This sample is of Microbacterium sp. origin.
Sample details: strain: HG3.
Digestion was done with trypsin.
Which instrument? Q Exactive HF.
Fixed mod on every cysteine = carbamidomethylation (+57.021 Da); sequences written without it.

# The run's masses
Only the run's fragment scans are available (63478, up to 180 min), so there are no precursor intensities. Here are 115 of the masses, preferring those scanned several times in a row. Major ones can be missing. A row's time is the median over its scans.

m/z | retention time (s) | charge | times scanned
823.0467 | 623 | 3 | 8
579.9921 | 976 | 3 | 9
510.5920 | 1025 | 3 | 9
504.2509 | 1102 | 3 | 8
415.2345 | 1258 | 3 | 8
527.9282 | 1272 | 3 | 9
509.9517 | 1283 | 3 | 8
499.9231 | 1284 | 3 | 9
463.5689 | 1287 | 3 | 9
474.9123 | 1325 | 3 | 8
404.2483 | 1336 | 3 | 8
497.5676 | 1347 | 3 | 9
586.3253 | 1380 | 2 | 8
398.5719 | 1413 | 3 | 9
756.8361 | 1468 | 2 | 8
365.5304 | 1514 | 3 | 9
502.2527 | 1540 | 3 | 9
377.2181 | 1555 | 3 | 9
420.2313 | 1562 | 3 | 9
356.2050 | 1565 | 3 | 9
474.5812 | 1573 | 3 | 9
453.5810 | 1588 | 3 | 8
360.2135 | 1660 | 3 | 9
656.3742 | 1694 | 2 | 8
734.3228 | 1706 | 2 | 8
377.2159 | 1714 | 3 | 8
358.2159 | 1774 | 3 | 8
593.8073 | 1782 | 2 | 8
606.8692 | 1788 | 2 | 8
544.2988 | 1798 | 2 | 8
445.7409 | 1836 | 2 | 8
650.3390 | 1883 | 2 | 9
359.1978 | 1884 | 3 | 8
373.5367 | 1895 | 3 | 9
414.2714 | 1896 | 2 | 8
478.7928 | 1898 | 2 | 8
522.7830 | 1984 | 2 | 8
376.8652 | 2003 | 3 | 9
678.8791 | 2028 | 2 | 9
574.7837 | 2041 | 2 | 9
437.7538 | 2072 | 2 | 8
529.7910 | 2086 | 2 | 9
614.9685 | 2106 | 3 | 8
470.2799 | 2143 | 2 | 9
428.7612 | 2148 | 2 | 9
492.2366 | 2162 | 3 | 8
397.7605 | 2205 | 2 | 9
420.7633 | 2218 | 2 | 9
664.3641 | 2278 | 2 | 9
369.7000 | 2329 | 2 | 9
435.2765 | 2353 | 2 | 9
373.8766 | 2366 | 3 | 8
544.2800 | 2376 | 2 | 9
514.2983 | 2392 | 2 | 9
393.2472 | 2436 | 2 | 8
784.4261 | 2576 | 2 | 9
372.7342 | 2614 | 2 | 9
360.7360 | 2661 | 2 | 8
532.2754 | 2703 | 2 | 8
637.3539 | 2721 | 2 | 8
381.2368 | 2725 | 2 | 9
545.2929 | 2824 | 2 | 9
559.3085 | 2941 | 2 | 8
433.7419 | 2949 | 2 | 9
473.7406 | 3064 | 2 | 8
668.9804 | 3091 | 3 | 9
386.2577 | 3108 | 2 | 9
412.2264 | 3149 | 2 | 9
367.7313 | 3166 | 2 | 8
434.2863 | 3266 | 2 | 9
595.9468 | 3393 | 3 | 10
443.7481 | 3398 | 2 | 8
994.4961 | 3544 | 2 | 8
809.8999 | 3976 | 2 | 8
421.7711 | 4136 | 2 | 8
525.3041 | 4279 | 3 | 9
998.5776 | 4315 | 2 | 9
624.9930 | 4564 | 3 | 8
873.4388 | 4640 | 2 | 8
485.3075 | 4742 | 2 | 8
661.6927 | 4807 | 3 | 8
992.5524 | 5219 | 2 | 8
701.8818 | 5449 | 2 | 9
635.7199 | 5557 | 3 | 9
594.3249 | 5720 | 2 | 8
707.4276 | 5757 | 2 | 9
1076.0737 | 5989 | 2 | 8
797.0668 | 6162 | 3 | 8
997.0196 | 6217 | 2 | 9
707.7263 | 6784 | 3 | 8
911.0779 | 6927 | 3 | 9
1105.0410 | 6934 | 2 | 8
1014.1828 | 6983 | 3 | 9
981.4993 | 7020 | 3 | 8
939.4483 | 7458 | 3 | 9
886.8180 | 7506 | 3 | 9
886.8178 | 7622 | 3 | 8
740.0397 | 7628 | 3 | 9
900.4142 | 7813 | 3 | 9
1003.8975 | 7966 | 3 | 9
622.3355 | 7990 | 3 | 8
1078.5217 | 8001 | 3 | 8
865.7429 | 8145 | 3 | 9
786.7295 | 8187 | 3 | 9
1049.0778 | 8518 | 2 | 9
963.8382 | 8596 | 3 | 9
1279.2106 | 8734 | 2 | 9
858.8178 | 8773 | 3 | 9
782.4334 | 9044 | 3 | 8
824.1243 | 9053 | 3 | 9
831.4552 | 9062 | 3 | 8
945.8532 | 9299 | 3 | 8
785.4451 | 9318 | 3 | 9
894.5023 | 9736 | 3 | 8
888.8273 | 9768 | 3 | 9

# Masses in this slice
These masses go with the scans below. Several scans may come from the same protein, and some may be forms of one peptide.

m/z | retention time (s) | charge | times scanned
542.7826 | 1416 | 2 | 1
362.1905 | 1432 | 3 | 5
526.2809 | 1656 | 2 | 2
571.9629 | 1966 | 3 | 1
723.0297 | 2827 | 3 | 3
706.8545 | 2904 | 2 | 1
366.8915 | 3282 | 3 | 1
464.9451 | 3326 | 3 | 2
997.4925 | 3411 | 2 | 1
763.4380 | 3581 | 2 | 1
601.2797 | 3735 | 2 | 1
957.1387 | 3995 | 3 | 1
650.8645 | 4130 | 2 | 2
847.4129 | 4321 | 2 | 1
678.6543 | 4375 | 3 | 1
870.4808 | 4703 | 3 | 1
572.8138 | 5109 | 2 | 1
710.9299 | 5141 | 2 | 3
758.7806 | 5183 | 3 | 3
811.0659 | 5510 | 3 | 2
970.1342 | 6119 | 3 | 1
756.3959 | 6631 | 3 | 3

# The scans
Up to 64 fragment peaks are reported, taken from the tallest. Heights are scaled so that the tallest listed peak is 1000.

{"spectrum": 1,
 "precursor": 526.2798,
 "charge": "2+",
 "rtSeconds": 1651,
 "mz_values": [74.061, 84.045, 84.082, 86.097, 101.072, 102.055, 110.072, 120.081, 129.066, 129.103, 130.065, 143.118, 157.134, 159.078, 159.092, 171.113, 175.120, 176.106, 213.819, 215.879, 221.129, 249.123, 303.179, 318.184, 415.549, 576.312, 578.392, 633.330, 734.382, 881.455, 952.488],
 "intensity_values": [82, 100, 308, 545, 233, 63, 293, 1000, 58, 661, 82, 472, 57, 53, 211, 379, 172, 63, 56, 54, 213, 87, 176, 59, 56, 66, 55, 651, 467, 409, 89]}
Fragment annotation: [(175.120, "y1"), (576.312, "y6"), (633.330, "y7"), (734.382, "y8"), (881.455, "y9"), (952.488, "y10"), (171.113, "b2"), (318.184, "b3"), (143.118, "a2"), (159.078, "internal TG"), (221.129, "internal FT-CO"), (249.123, "internal FT"), (74.061, "imm T"), (120.081, "imm F")]
Possible sequences:
1) VAFTGSTGVGR - 0.99
Protein: Aldehyde dehydrogenase family protein (NMQ05_07535, A0ACD4BA85, Microbacterium maritypicum)

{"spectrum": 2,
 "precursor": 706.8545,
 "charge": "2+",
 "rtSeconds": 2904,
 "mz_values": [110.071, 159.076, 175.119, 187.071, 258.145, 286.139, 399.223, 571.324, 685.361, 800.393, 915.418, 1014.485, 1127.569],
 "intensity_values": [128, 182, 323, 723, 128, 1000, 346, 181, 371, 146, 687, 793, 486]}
Fragment annotation: [(175.119, "y1"), (571.324, "y5"), (685.361, "y6"), (800.393, "y7"), (915.418, "y8"), (1014.485, "y9"), (1127.569, "y10"), (187.071, "b2"), (286.139, "b3"), (399.223, "b4"), (159.076, "a2"), (258.145, "a3")]
Possible sequences:
1) DAVLVDDNPEAVR - 0.99
Protein: Methyltransferase (MLI01_22700, A0A4Y4B6A7, Microbacterium maritypicum)

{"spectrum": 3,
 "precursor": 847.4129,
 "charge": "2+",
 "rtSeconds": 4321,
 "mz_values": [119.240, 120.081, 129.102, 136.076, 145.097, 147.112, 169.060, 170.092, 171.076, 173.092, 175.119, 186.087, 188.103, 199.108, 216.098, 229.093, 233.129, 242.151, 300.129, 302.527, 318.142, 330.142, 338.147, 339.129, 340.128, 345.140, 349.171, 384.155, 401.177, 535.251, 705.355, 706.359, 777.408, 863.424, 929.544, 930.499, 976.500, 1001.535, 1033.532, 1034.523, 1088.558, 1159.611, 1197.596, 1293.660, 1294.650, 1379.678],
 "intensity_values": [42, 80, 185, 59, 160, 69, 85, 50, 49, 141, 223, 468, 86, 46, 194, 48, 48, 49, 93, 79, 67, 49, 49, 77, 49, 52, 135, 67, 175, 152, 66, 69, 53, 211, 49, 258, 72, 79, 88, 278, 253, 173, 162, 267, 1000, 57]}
Fragment annotation: [(147.112, "y1"), (349.171, "y3"), (535.251, "y4"), (705.355, "y6"), (863.424, "y8"), (976.500, "y9"), (1033.532, "y10"), (186.087, "b2"), (300.129, "b3"), (401.177, "b4"), (129.102, "y1-H2O"), (169.060, "b2-NH3"), (384.155, "b4-NH3"), (216.098, "internal SAG"), (242.151, "internal AGI"), (318.142, "internal PYG"), (330.142, "internal NNT"), (136.076, "imm Y")]
Possible sequences:
1) ANNTPYGLSAGIWSDK - 0.99
Protein: Aldehyde dehydrogenase family protein (NMQ05_07535, A0ACD4BA85, Microbacterium maritypicum)

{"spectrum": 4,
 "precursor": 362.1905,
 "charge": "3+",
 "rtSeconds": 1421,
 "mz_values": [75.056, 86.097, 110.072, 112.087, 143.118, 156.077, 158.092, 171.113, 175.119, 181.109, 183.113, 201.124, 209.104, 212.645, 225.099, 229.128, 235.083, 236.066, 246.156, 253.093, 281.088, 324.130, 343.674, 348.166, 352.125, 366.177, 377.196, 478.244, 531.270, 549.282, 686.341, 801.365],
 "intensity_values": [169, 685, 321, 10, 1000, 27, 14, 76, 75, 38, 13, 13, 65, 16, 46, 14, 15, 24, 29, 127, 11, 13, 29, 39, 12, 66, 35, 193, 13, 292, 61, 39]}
Fragment annotation: [(175.119, "y1"), (246.156, "y2"), (377.196, "y3"), (478.244, "y4"), (549.282, "y5"), (686.341, "y6"), (343.674, "y6++"), (801.365, "y7"), (171.113, "b2"), (158.092, "y1-NH3"), (229.128, "y2-NH3"), (531.270, "y5-H2O"), (143.118, "a2"), (181.109, "internal HA-CO"), (209.104, "internal HA"), (225.099, "internal DH-CO"), (253.093, "internal DH"), (324.130, "internal DHA"), (366.177, "internal IDH"), (86.097, "imm L/I"), (110.072, "imm H"), (112.087, "imm R-NH3")]
Possible sequences:
1) GIIDHATMAR - 0.99
Protein: Dihydrodipicolinate synthase family protein (MLI01_02780, A0A4Y4B659, Microbacterium maritypicum)

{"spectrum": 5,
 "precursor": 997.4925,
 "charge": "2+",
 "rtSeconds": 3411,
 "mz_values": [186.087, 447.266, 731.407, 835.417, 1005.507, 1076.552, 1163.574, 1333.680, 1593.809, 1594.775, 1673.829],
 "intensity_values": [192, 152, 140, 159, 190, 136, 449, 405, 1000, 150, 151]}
Compared with scan 3, the neutral mass is about 300.16 Da heavier. Recurring here: scan 3's b2. Shifted by that mass: scan 3's y1 to 447.266 (y4 here), y6 to 1005.507 (y9 here), y8 to 1163.574 (y11 here), y10 to 1333.680 (y13 here).
Fragment annotation: [(447.266, "y4"), (1005.507, "y9"), (1076.552, "y10"), (1163.574, "y11"), (1333.680, "y13"), (1593.809, "y15"), (186.087, "b2")]
Possible sequences:
1) ANNTPYGLSAGIWSDKGSR - 0.90
Protein: Aldehyde dehydrogenase family protein (NMQ05_07535, A0ACD4BA85, Microbacterium maritypicum)

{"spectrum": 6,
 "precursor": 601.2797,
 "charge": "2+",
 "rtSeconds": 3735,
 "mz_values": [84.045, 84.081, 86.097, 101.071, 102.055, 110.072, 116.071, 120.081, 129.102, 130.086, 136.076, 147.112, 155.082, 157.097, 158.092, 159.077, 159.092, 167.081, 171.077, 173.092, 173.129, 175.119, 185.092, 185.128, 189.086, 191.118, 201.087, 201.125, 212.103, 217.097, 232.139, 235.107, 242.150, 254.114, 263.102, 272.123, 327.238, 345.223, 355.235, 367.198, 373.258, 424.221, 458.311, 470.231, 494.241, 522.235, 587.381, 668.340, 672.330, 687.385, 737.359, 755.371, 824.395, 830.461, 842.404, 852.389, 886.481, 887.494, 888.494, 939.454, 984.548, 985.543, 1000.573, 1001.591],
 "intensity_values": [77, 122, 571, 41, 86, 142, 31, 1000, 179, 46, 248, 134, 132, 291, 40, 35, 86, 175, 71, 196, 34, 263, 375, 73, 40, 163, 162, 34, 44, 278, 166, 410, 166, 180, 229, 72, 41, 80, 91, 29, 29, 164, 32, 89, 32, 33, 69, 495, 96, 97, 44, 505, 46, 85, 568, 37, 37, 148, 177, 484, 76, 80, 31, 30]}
Fragment annotation: [(147.112, "y1"), (367.198, "y3"), (424.221, "y4"), (668.340, "y6"), (755.371, "y7"), (842.404, "y8"), (939.454, "y9"), (470.231, "y9++"), (263.102, "b2"), (129.102, "y1-H2O"), (130.086, "y1-NH3"), (737.359, "y7-H2O"), (824.395, "y8-H2O"), (235.107, "a2"), (157.097, "internal PS-CO"), (167.081, "internal PS-H2O"), (185.092, "internal PS"), (254.114, "internal PSS-H2O"), (272.123, "internal PSS"), (522.235, "internal PFGGY"), (84.081, "imm K-NH3"), (120.081, "imm F"), (136.076, "imm Y")]
Possible sequences:
1) FDPSSPFGGYK - 0.99
Protein: Aldehyde dehydrogenase family protein (NMQ05_07535, A0ACD4BA85, Microbacterium maritypicum)

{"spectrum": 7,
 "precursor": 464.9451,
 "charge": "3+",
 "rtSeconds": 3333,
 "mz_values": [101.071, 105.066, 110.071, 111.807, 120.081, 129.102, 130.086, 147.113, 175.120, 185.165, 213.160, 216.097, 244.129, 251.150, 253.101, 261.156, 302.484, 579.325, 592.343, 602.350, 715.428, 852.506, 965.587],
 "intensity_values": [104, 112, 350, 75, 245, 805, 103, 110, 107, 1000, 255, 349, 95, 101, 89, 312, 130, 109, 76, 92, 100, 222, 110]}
Fragment annotation: [(147.113, "y1"), (261.156, "y2"), (602.350, "y5"), (715.428, "y6"), (213.160, "b2"), (129.102, "y1-H2O"), (130.086, "y1-NH3"), (244.129, "y2-NH3"), (185.165, "a2"), (216.097, "internal SQ"), (251.150, "internal LH"), (101.071, "imm Q"), (110.071, "imm H")]
Possible sequences:
1) VLSQLHLLVENK - 0.99
Protein: acyl-CoA oxidase (F6W70_12080, A0AAD3X0T1, Microbacterium maritypicum)

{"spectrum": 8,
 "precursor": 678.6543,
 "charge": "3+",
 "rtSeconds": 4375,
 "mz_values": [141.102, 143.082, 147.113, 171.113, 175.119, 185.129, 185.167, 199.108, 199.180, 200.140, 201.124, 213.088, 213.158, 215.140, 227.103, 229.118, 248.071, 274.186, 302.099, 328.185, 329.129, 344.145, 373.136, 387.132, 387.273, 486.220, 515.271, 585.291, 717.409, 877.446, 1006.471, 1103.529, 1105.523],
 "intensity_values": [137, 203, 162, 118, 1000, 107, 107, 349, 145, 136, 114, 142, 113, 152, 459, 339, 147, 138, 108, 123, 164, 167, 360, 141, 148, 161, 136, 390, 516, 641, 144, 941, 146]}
Fragment annotation: [(175.119, "y1"), (274.186, "y2"), (387.273, "y3"), (717.409, "y6"), (877.446, "y7"), (1006.471, "y8"), (1103.529, "y9"), (143.082, "b2"), (373.136, "b4"), (486.220, "b5"), (585.291, "b6"), (185.167, "internal LV-CO"), (199.108, "internal PE-CO"), (201.124, "internal DL-CO"), (213.158, "internal LV"), (227.103, "internal PE"), (229.118, "internal DL"), (248.071, "internal SC"), (302.099, "internal ADD"), (328.185, "internal DLV"), (344.145, "internal DDL"), (387.132, "internal CPE")]
Possible sequences:
1) AADDLVVSCPECGCILVR - 0.99
Protein: Uncharacterized protein (MLI01_19970, A0A4Y4B8R6, Microbacterium maritypicum)

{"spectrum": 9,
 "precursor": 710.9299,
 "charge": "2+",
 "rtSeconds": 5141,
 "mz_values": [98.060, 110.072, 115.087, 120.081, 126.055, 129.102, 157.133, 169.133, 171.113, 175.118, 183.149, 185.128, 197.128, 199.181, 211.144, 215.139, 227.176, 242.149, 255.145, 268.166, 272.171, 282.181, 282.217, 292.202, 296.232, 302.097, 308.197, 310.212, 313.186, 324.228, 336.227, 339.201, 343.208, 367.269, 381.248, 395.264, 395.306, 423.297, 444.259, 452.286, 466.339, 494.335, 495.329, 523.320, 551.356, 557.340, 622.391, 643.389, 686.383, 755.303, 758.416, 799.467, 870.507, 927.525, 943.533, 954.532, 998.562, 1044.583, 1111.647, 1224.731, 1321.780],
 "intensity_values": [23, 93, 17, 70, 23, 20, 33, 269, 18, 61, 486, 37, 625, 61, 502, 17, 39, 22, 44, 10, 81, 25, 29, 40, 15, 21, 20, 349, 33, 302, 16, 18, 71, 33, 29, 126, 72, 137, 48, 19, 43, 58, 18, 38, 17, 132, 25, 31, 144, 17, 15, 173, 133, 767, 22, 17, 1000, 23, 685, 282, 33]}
Fragment annotation: [(175.118, "y1"), (272.171, "y2"), (343.208, "y3"), (444.259, "y4"), (557.340, "y5"), (686.383, "y6"), (799.467, "y7"), (870.507, "y8"), (927.525, "y9"), (998.562, "y10"), (1111.647, "y11"), (1224.731, "y12"), (1321.780, "y13"), (197.128, "b2"), (310.212, "b3"), (423.297, "b4"), (494.335, "b5"), (551.356, "b6"), (622.391, "b7"), (255.145, "y2-NH3"), (292.202, "b3-H2O"), (169.133, "a2"), (282.217, "a3"), (466.339, "a5"), (157.133, "internal IA-CO"), (183.149, "internal PI-CO"), (185.128, "internal IA"), (199.181, "internal II-CO"), (211.144, "internal PI"), (215.139, "internal LT"), (227.176, "internal II"), (242.149, "internal IAG"), (313.186, "internal IAGA"), (324.228, "internal PII"), (395.264, "internal PIIA"), (452.286, "internal PIIAG"), (523.320, "internal PIIAGA")]
Possible sequences:
1) VPIIAGAIELTAPR - 0.99
Protein: Dihydrodipicolinate synthase family protein (MLI01_02780, A0A4Y4B659, Microbacterium maritypicum)

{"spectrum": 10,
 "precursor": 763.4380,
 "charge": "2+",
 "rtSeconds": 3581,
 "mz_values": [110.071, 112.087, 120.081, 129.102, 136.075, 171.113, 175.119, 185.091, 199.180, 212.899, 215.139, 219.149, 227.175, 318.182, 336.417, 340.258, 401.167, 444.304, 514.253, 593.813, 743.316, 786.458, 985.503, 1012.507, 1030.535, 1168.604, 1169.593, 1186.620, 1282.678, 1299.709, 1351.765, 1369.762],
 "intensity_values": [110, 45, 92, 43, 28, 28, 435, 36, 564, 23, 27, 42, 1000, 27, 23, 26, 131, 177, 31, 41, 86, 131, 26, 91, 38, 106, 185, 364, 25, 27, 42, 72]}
Fragment annotation: [(175.119, "y1"), (444.304, "y3"), (786.458, "y6"), (1186.620, "y10"), (593.813, "y10++"), (1299.709, "y11"), (227.175, "b2"), (340.258, "b3"), (1351.765, "b12"), (985.503, "y8-NH3"), (1168.604, "y10-H2O"), (1169.593, "y10-NH3"), (1282.678, "y11-NH3"), (199.180, "a2"), (185.091, "internal PS"), (401.167, "internal PSTD"), (514.253, "internal PSTDL"), (112.087, "imm R-NH3")]
Possible sequences:
1) ILLPSTDLNDIRR - 0.90
Protein: Uncharacterized protein (MLI01_19970, A0A4Y4B8R6, Microbacterium maritypicum)

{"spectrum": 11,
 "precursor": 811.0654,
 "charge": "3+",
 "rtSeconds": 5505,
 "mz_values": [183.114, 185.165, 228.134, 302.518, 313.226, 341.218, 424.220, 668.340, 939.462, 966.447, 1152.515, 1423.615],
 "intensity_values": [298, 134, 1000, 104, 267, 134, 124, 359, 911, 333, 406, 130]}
Compared with scan 6, this peptide measures about 1229.63 Da heavier. The peaks in common include that scan's y4, y6 and y9.
Fragment annotation: [(424.220, "y4"), (668.340, "y6"), (939.462, "y9"), (228.134, "b3"), (341.218, "b4"), (313.226, "a4")]
Possible sequences:
1) AGVIWANTFNRFDPSSPFGGYK - 0.60
Protein: Aldehyde dehydrogenase family protein (NMQ05_07535, A0ACD4BA85, Microbacterium maritypicum), if the peptide is right

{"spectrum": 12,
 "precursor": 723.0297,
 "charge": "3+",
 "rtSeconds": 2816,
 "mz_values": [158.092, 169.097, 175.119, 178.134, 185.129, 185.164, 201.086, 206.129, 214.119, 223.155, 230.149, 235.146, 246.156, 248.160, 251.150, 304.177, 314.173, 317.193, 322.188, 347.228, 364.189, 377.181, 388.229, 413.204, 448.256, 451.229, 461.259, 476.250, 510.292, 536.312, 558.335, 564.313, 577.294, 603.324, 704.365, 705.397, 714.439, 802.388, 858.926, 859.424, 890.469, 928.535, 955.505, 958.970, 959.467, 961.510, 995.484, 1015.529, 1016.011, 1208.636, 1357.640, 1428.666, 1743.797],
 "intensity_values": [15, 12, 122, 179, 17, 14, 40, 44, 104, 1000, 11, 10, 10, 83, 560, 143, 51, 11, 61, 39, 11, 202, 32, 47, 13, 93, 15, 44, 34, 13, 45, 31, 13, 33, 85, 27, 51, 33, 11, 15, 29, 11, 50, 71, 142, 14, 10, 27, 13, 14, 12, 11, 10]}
Fragment annotation: [(175.119, "y1"), (246.156, "y2"), (317.193, "y3"), (388.229, "y4"), (558.335, "y6"), (714.439, "y7"), (928.535, "y9"), (802.388, "y16++"), (858.926, "y17++"), (958.970, "y19++"), (251.150, "b2"), (322.188, "b3"), (451.229, "b4"), (564.313, "b5"), (995.484, "b10"), (158.092, "y1-NH3"), (1357.640, "y13-NH3"), (1428.666, "y14-NH3"), (304.177, "b3-H2O"), (704.365, "b7-H2O"), (223.155, "a2"), (185.129, "internal IA"), (201.086, "internal AE"), (214.119, "internal AAA"), (314.173, "internal IAE"), (859.424, "y17++ 13C"), (959.467, "y19++ 13C")]
Possible sequences:
1) HIAEIASASDEDVDRAVAAAR - 0.99
Protein: Aldehyde dehydrogenase family protein (NMQ05_07535, A0ACD4BA85, Microbacterium maritypicum)

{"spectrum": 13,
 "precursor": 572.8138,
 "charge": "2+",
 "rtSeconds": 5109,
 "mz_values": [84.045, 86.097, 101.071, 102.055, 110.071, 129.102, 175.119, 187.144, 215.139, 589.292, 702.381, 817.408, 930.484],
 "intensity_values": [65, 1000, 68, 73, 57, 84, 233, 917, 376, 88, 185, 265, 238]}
Fragment annotation: [(175.119, "y1"), (589.292, "y5"), (702.381, "y6"), (817.408, "y7"), (930.484, "y8"), (215.139, "b2"), (187.144, "a2"), (86.097, "imm L/I")]
Possible sequences:
1) TLLDIADLDR - 0.99
Protein: Uncharacterized protein (MLI01_19970, A0A4Y4B8R6, Microbacterium maritypicum)

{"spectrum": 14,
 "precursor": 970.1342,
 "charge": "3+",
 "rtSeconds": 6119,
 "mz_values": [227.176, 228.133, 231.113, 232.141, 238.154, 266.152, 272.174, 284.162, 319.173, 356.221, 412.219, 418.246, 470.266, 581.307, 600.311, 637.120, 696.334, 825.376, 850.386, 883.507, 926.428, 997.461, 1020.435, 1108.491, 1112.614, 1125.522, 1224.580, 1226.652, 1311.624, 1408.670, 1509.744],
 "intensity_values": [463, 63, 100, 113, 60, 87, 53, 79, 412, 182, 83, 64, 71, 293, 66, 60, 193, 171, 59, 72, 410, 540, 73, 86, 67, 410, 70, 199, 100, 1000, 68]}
Fragment annotation: [(232.141, "y2"), (319.173, "y3"), (418.246, "y4"), (581.307, "y5"), (696.334, "y6"), (825.376, "y7"), (926.428, "y8"), (997.461, "y9"), (1125.522, "y10"), (1224.580, "y11"), (1311.624, "y12"), (1408.670, "y13"), (227.176, "b2"), (356.221, "b3"), (850.386, "b7"), (1108.491, "y10-NH3"), (228.133, "internal VQ"), (266.152, "internal PSV-H2O"), (284.162, "internal PSV"), (412.219, "internal PSVQ")]
Possible sequences:
1) LIEYDDTTSIFTTPSVQATEDYVSGR - 0.99
Protein: Phosphate ABC transporter ATP-binding protein PstB (pstB, A0ACD4B3Y7, Microbacterium maritypicum)
Probable co-eluting peptide: TATPVPIPQGAPVAVTAINGATAIVRPVND, charge 3, m/z 970.87; its peaks: b5 470.266, y5 600.311, y8 883.507, y11 1112.614, y12 1226.652

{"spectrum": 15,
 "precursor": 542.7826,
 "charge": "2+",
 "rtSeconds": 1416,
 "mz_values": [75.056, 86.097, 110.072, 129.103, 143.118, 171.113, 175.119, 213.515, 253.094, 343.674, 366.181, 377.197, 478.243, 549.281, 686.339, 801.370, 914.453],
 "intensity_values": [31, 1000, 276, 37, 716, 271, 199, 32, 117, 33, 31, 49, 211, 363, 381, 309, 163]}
Same neutral mass as scan 4, in a different charge state and at about the same time. Recurring here: scan 4's b2, y1, y3, y4, y5, y6, y6++ and y7.
Fragment annotation: [(175.119, "y1"), (377.197, "y3"), (478.243, "y4"), (549.281, "y5"), (686.339, "y6"), (343.674, "y6++"), (801.370, "y7"), (914.453, "y8"), (171.113, "b2"), (143.118, "a2"), (253.094, "internal DH"), (86.097, "imm L/I"), (110.072, "imm H")]
Possible sequences:
1) GIIDHATMAR - 0.99
Protein: Dihydrodipicolinate synthase family protein (MLI01_02780, A0A4Y4B659, Microbacterium maritypicum)

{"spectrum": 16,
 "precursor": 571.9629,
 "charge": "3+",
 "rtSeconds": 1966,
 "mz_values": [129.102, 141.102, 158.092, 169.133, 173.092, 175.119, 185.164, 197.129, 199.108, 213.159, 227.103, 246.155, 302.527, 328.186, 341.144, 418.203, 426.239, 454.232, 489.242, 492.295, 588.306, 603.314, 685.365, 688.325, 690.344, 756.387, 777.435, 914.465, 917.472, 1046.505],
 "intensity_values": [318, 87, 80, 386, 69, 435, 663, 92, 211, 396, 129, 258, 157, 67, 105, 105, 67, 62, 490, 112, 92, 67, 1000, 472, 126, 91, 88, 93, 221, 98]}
Fragment annotation: [(175.119, "y1"), (418.203, "y4"), (489.242, "y5"), (588.306, "y6"), (685.365, "y7"), (756.387, "y8"), (914.465, "y10"), (213.159, "b2"), (158.092, "y1-NH3"), (185.164, "a2"), (169.133, "internal PV-CO"), (173.092, "internal AT"), (197.129, "internal PV")]
Possible sequences:
1) VLAGATDTAASAPVAGGER - 0.90

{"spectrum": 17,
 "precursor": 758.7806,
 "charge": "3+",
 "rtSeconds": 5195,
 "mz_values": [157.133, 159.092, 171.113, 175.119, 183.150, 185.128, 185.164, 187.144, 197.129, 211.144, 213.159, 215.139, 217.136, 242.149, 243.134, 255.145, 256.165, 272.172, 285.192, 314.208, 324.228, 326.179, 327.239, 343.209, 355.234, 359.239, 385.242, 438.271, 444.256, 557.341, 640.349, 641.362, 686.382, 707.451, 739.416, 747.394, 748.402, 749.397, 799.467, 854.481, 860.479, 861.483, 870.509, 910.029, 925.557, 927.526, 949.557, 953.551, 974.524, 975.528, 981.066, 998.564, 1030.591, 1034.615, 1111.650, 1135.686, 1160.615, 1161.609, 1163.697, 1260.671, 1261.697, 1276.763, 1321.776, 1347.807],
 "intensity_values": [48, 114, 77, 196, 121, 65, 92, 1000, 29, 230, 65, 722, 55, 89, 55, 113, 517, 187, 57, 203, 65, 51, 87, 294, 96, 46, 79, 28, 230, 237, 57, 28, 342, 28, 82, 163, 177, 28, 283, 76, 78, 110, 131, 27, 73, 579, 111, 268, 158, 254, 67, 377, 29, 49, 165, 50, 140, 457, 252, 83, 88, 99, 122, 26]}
Compared with scan 9, the neutral mass is about 853.47 Da heavier. Shared peaks include scan 9's y5, y6, y7, y8, y9, y10, y11 and y13. Shifted by that mass: scan 9's b3 to 1163.697 (b12 here), b4 to 1276.763 (b13 here), b5 to 1347.807 (b14 here).
Fragment annotation: [(175.119, "y1"), (272.172, "y2"), (343.209, "y3"), (444.256, "y4"), (557.341, "y5"), (686.382, "y6"), (799.467, "y7"), (870.509, "y8"), (927.526, "y9"), (998.564, "y10"), (1111.650, "y11"), (1321.776, "y13"), (910.029, "y18++"), (981.066, "y20++"), (215.139, "b2"), (314.208, "b3"), (385.242, "b4"), (641.362, "b7"), (854.481, "b9"), (953.551, "b10"), (1163.697, "b12"), (1276.763, "b13"), (1347.807, "b14"), (255.145, "y2-NH3"), (326.179, "y3-NH3"), (197.129, "b2-H2O"), (438.271, "b5-H2O"), (187.144, "a2"), (925.557, "a10"), (157.133, "internal IA-CO"), (171.113, "internal VA"), (183.150, "internal PI-CO"), (185.128, "internal IA"), (185.164, "internal IV-CO"), (211.144, "internal PI"), (213.159, "internal IV"), (242.149, "internal VAA"), (243.134, "internal IE"), (324.228, "internal PII")]
Possible sequences:
1) TIVAANAGRVPIIAGAIELTAPR - 0.99
Protein: Dihydrodipicolinate synthase family protein (MLI01_02780, A0A4Y4B659, Microbacterium maritypicum)
Probable co-eluting peptide: AALVWNISTAELAR, charge 2, m/z 757.92; its peaks: b3 256.165, b4 355.234, y3 359.239, y8 860.479, y9 974.524

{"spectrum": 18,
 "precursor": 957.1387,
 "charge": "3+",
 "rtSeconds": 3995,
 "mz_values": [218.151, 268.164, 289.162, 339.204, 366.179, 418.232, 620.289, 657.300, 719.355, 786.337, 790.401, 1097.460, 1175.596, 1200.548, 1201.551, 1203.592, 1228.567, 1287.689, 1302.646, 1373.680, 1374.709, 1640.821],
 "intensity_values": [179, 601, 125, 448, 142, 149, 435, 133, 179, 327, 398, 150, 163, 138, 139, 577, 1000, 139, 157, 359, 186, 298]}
Fragment annotation: [(218.151, "y2"), (418.232, "y4"), (620.289, "y6"), (719.355, "y7"), (790.401, "y8"), (1203.592, "y12"), (1302.646, "y13"), (1373.680, "y14"), (1640.821, "y17"), (657.300, "b7"), (786.337, "b8"), (1228.567, "b12"), (1097.460, "b11-H2O"), (339.204, "internal PAVA")]
Possible sequences:
1) RGDADAAENQSLPAVAVGDQLAVSDAEAK isolated at M+1 - 0.90
Protein: DNA topoisomerase 1 (topA_1, A0A4Y4B4J7, Microbacterium maritypicum)

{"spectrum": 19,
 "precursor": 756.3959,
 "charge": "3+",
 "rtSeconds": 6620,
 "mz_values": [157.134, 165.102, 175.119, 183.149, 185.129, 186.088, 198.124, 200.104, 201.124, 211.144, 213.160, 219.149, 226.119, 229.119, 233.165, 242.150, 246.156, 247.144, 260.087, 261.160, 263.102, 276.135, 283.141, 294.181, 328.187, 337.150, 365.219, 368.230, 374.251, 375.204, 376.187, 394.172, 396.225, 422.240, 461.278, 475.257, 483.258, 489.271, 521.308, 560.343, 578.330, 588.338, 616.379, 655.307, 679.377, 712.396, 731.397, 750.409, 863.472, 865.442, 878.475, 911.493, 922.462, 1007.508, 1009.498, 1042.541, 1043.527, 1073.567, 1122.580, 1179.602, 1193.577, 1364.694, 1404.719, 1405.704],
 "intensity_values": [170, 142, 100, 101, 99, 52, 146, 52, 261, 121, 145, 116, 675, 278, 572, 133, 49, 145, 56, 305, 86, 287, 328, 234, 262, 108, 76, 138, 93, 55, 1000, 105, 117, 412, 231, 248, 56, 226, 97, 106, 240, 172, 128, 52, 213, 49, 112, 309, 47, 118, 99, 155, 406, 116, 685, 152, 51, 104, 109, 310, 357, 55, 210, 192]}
Fragment annotation: [(294.181, "y2"), (365.219, "y3"), (422.240, "y4"), (521.308, "y5"), (578.330, "y6"), (679.377, "y7"), (750.409, "y8"), (865.442, "y9"), (922.462, "y10"), (1009.498, "y11"), (1122.580, "y12"), (1179.602, "y13"), (1404.719, "y15"), (261.160, "b2"), (376.187, "b3"), (489.271, "b4"), (588.338, "b5"), (863.472, "b7"), (233.165, "a2"), (461.278, "a4"), (560.343, "a5"), (186.088, "internal QG"), (198.124, "internal QP-CO"), (201.124, "internal LS"), (213.160, "internal IV"), (219.149, "internal VF-CO"), (226.119, "internal QP"), (229.119, "internal DI"), (247.144, "internal VF"), (260.087, "internal SGD"), (263.102, "internal FD"), (276.135, "internal FQ"), (283.141, "internal PQG"), (328.187, "internal DIV"), (375.204, "internal VFQ"), (396.225, "internal PQGL"), (475.257, "internal FDIV"), (483.258, "internal PQGLS")]
Possible sequences:
1) LFDIVFQPQGLSGDATGVGAFK - 0.99
Protein: Dihydrodipicolinate synthase family protein (MLI01_02780, A0A4Y4B659, Microbacterium maritypicum)

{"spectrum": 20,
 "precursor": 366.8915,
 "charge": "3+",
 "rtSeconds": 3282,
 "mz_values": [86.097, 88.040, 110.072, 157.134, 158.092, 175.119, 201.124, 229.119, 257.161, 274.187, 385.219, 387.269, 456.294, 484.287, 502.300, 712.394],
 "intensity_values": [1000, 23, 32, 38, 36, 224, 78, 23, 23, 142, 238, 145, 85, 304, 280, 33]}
Fragment annotation: [(175.119, "y1"), (274.187, "y2"), (387.269, "y3"), (502.300, "y4"), (385.219, "b3"), (484.287, "b4"), (712.394, "b6"), (158.092, "y1-NH3"), (257.161, "y2-NH3"), (456.294, "a4"), (201.124, "internal LD-CO"), (229.119, "internal LD"), (86.097, "imm L/I"), (88.040, "imm D")]
Possible sequences:
1) LRDVLDIVR - 0.99
Protein: glycerophosphodiester phosphodiesterase (MLI01_24040, A0A4Y4B9N0, Microbacterium maritypicum)

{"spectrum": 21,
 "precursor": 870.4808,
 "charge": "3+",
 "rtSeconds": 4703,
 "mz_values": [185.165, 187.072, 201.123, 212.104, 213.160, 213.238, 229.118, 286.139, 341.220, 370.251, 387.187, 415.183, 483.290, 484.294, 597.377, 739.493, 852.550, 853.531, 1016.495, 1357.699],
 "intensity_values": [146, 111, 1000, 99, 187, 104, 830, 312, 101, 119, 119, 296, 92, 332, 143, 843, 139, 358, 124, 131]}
Fragment annotation: [(739.493, "y6"), (370.251, "y6++"), (229.118, "b2"), (286.139, "b3"), (415.183, "b4"), (201.123, "a2"), (387.187, "a4"), (185.165, "internal VL-CO"), (187.072, "internal EG"), (212.104, "internal GPG"), (213.160, "internal VL")]
Possible sequences:
1) VEGEVLLDGKDLYGPGIDPVLVRR - 0.60
Protein: Phosphate ABC transporter ATP-binding protein PstB (pstB, A0ACD4B3Y7, Microbacterium maritypicum), if the peptide is right

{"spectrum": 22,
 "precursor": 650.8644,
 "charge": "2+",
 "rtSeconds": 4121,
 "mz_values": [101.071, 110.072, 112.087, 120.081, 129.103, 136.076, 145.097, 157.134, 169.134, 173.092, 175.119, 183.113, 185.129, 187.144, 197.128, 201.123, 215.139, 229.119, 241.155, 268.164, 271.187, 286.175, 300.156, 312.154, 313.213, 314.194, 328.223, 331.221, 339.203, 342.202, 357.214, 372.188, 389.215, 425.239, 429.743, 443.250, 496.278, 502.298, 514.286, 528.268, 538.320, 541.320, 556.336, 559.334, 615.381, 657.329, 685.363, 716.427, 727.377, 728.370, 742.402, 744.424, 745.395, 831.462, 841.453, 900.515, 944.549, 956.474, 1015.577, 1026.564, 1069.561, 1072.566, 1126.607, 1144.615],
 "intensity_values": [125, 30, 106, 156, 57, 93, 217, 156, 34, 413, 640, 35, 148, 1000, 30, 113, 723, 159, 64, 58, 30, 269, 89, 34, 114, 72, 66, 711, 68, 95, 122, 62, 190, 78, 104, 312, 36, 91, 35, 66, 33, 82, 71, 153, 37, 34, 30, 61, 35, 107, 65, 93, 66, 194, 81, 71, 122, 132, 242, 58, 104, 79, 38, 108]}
Relative to scan 13, the neutral mass is about 156.10 Da heavier. Recurring here: scan 13's b2 and y1. Moved by the same mass: scan 13's y5 to 745.395 (y6 here).
Fragment annotation: [(175.119, "y1"), (331.221, "y2"), (559.334, "y4"), (745.395, "y6"), (429.743, "y7++"), (215.139, "b2"), (328.223, "b3"), (443.250, "b4"), (556.336, "b5"), (742.402, "b7"), (1126.607, "b10"), (314.194, "y2-NH3"), (541.320, "y4-H2O"), (657.329, "y5-NH3"), (728.370, "y6-NH3"), (841.453, "y7-NH3"), (956.474, "y8-NH3"), (1069.561, "y9-NH3"), (197.128, "b2-H2O"), (425.239, "b4-H2O"), (538.320, "b5-H2O"), (187.144, "a2"), (157.134, "internal IA-CO"), (185.129, "internal IA"), (201.123, "internal LD-CO"), (229.119, "internal LD"), (300.156, "internal DIA"), (342.202, "internal LLD"), (112.087, "imm R-NH3")]
Possible sequences:
1) TLLDIADLDRR - 0.99
Protein: Uncharacterized protein (MLI01_19970, A0A4Y4B8R6, Microbacterium maritypicum)
Probable co-eluting peptide: TAIAIDTIINQK, charge 2, m/z 650.88; its peaks: b2 173.092, b3 286.175, b4 357.214, y3 389.215, y4 502.298, y5 615.381, y6 716.427, y7 831.462, y9 1015.577

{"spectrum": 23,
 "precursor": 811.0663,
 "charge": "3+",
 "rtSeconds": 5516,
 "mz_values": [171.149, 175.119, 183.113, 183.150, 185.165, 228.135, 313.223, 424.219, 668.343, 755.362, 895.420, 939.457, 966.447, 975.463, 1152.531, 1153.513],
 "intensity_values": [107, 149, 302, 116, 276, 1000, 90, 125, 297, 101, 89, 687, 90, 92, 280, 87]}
Compared with scan 6, the neutral mass is about 1229.63 Da heavier. The peaks in common include that scan's y4, y6 and y9.
Fragment annotation: [(424.219, "y4"), (668.343, "y6"), (939.457, "y9"), (228.135, "b3")]
Possible sequences:
1) AGVIWANTFNRFDPSSPFGGYK - 0.60
Protein: Aldehyde dehydrogenase family protein (NMQ05_07535, A0ACD4BA85, Microbacterium maritypicum), if the peptide is right

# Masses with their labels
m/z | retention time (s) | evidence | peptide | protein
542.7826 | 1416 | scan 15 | GIIDHATMAR | Dihydrodipicolinate synthase family protein (A0A4Y4B659)
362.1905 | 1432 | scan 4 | GIIDHATMAR | Dihydrodipicolinate synthase family protein (A0A4Y4B659)
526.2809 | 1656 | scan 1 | VAFTGSTGVGR | Aldehyde dehydrogenase family protein (A0ACD4BA85)
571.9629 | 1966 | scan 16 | VLAGATDTAASAPVAGGER | -
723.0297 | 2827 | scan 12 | HIAEIASASDEDVDRAVAAAR | Aldehyde dehydrogenase family protein (A0ACD4BA85)
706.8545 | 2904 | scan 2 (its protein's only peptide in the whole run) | DAVLVDDNPEAVR | Methyltransferase (A0A4Y4B6A7) (rests on one peptide)
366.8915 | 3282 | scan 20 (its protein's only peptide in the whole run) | LRDVLDIVR | glycerophosphodiester phosphodiesterase (A0A4Y4B9N0) (rests on one peptide)
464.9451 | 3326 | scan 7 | VLSQLHLLVENK | acyl-CoA oxidase (A0AAD3X0T1)
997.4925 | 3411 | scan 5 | ANNTPYGLSAGIWSDKGSR | Aldehyde dehydrogenase family protein (A0ACD4BA85)
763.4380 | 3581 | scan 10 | ILLPSTDLNDIRR | Uncharacterized protein (A0A4Y4B8R6)
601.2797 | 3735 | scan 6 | FDPSSPFGGYK | Aldehyde dehydrogenase family protein (A0ACD4BA85)
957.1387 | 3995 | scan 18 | RGDADAAENQSLPAVAVGDQLAVSDAEAK isolated at M+1 | DNA topoisomerase 1 (A0A4Y4B4J7)
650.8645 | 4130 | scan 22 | TLLDIADLDRR | Uncharacterized protein (A0A4Y4B8R6)
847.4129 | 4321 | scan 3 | ANNTPYGLSAGIWSDK | Aldehyde dehydrogenase family protein (A0ACD4BA85)
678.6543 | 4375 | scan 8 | AADDLVVSCPECGCILVR | Uncharacterized protein (A0A4Y4B8R6)
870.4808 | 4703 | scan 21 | VEGEVLLDGKDLYGPGIDPVLVRR (uncertain) | pstB, if the peptide is right
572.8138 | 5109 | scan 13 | TLLDIADLDR | Uncharacterized protein (A0A4Y4B8R6)
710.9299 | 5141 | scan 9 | VPIIAGAIELTAPR | Dihydrodipicolinate synthase family protein (A0A4Y4B659)
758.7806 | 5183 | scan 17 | TIVAANAGRVPIIAGAIELTAPR | Dihydrodipicolinate synthase family protein (A0A4Y4B659)
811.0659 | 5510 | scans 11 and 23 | AGVIWANTFNRFDPSSPFGGYK (uncertain) | Aldehyde dehydrogenase family protein (A0ACD4BA85), if the peptide is right
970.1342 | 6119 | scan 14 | LIEYDDTTSIFTTPSVQATEDYVSGR | pstB
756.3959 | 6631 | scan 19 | LFDIVFQPQGLSGDATGVGAFK | Dihydrodipicolinate synthase family protein (A0A4Y4B659)

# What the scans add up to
- Scans 1, 3, 5, 6 and 12: 5 peptides of Aldehyde dehydrogenase family protein (NMQ05_07535, A0ACD4BA85, Microbacterium maritypicum). These scans cover residues 48-68, 231-241, 409-427 and 448-458 of its 480 residues. Scans 11 and 23 may belong here too.
- Scans 4, 9, 15, 17 and 19: 4 peptides of Dihydrodipicolinate synthase family protein (MLI01_02780, A0A4Y4B659, Microbacterium maritypicum). These scans cover residues 70-92, 250-271 and 278-287 of its 315 residues.
- Scans 8, 10, 13 and 22: 4 peptides of Uncharacterized protein (MLI01_19970, A0A4Y4B8R6, Microbacterium maritypicum). These scans cover residues 10-20 and 207-237 of its 244 residues.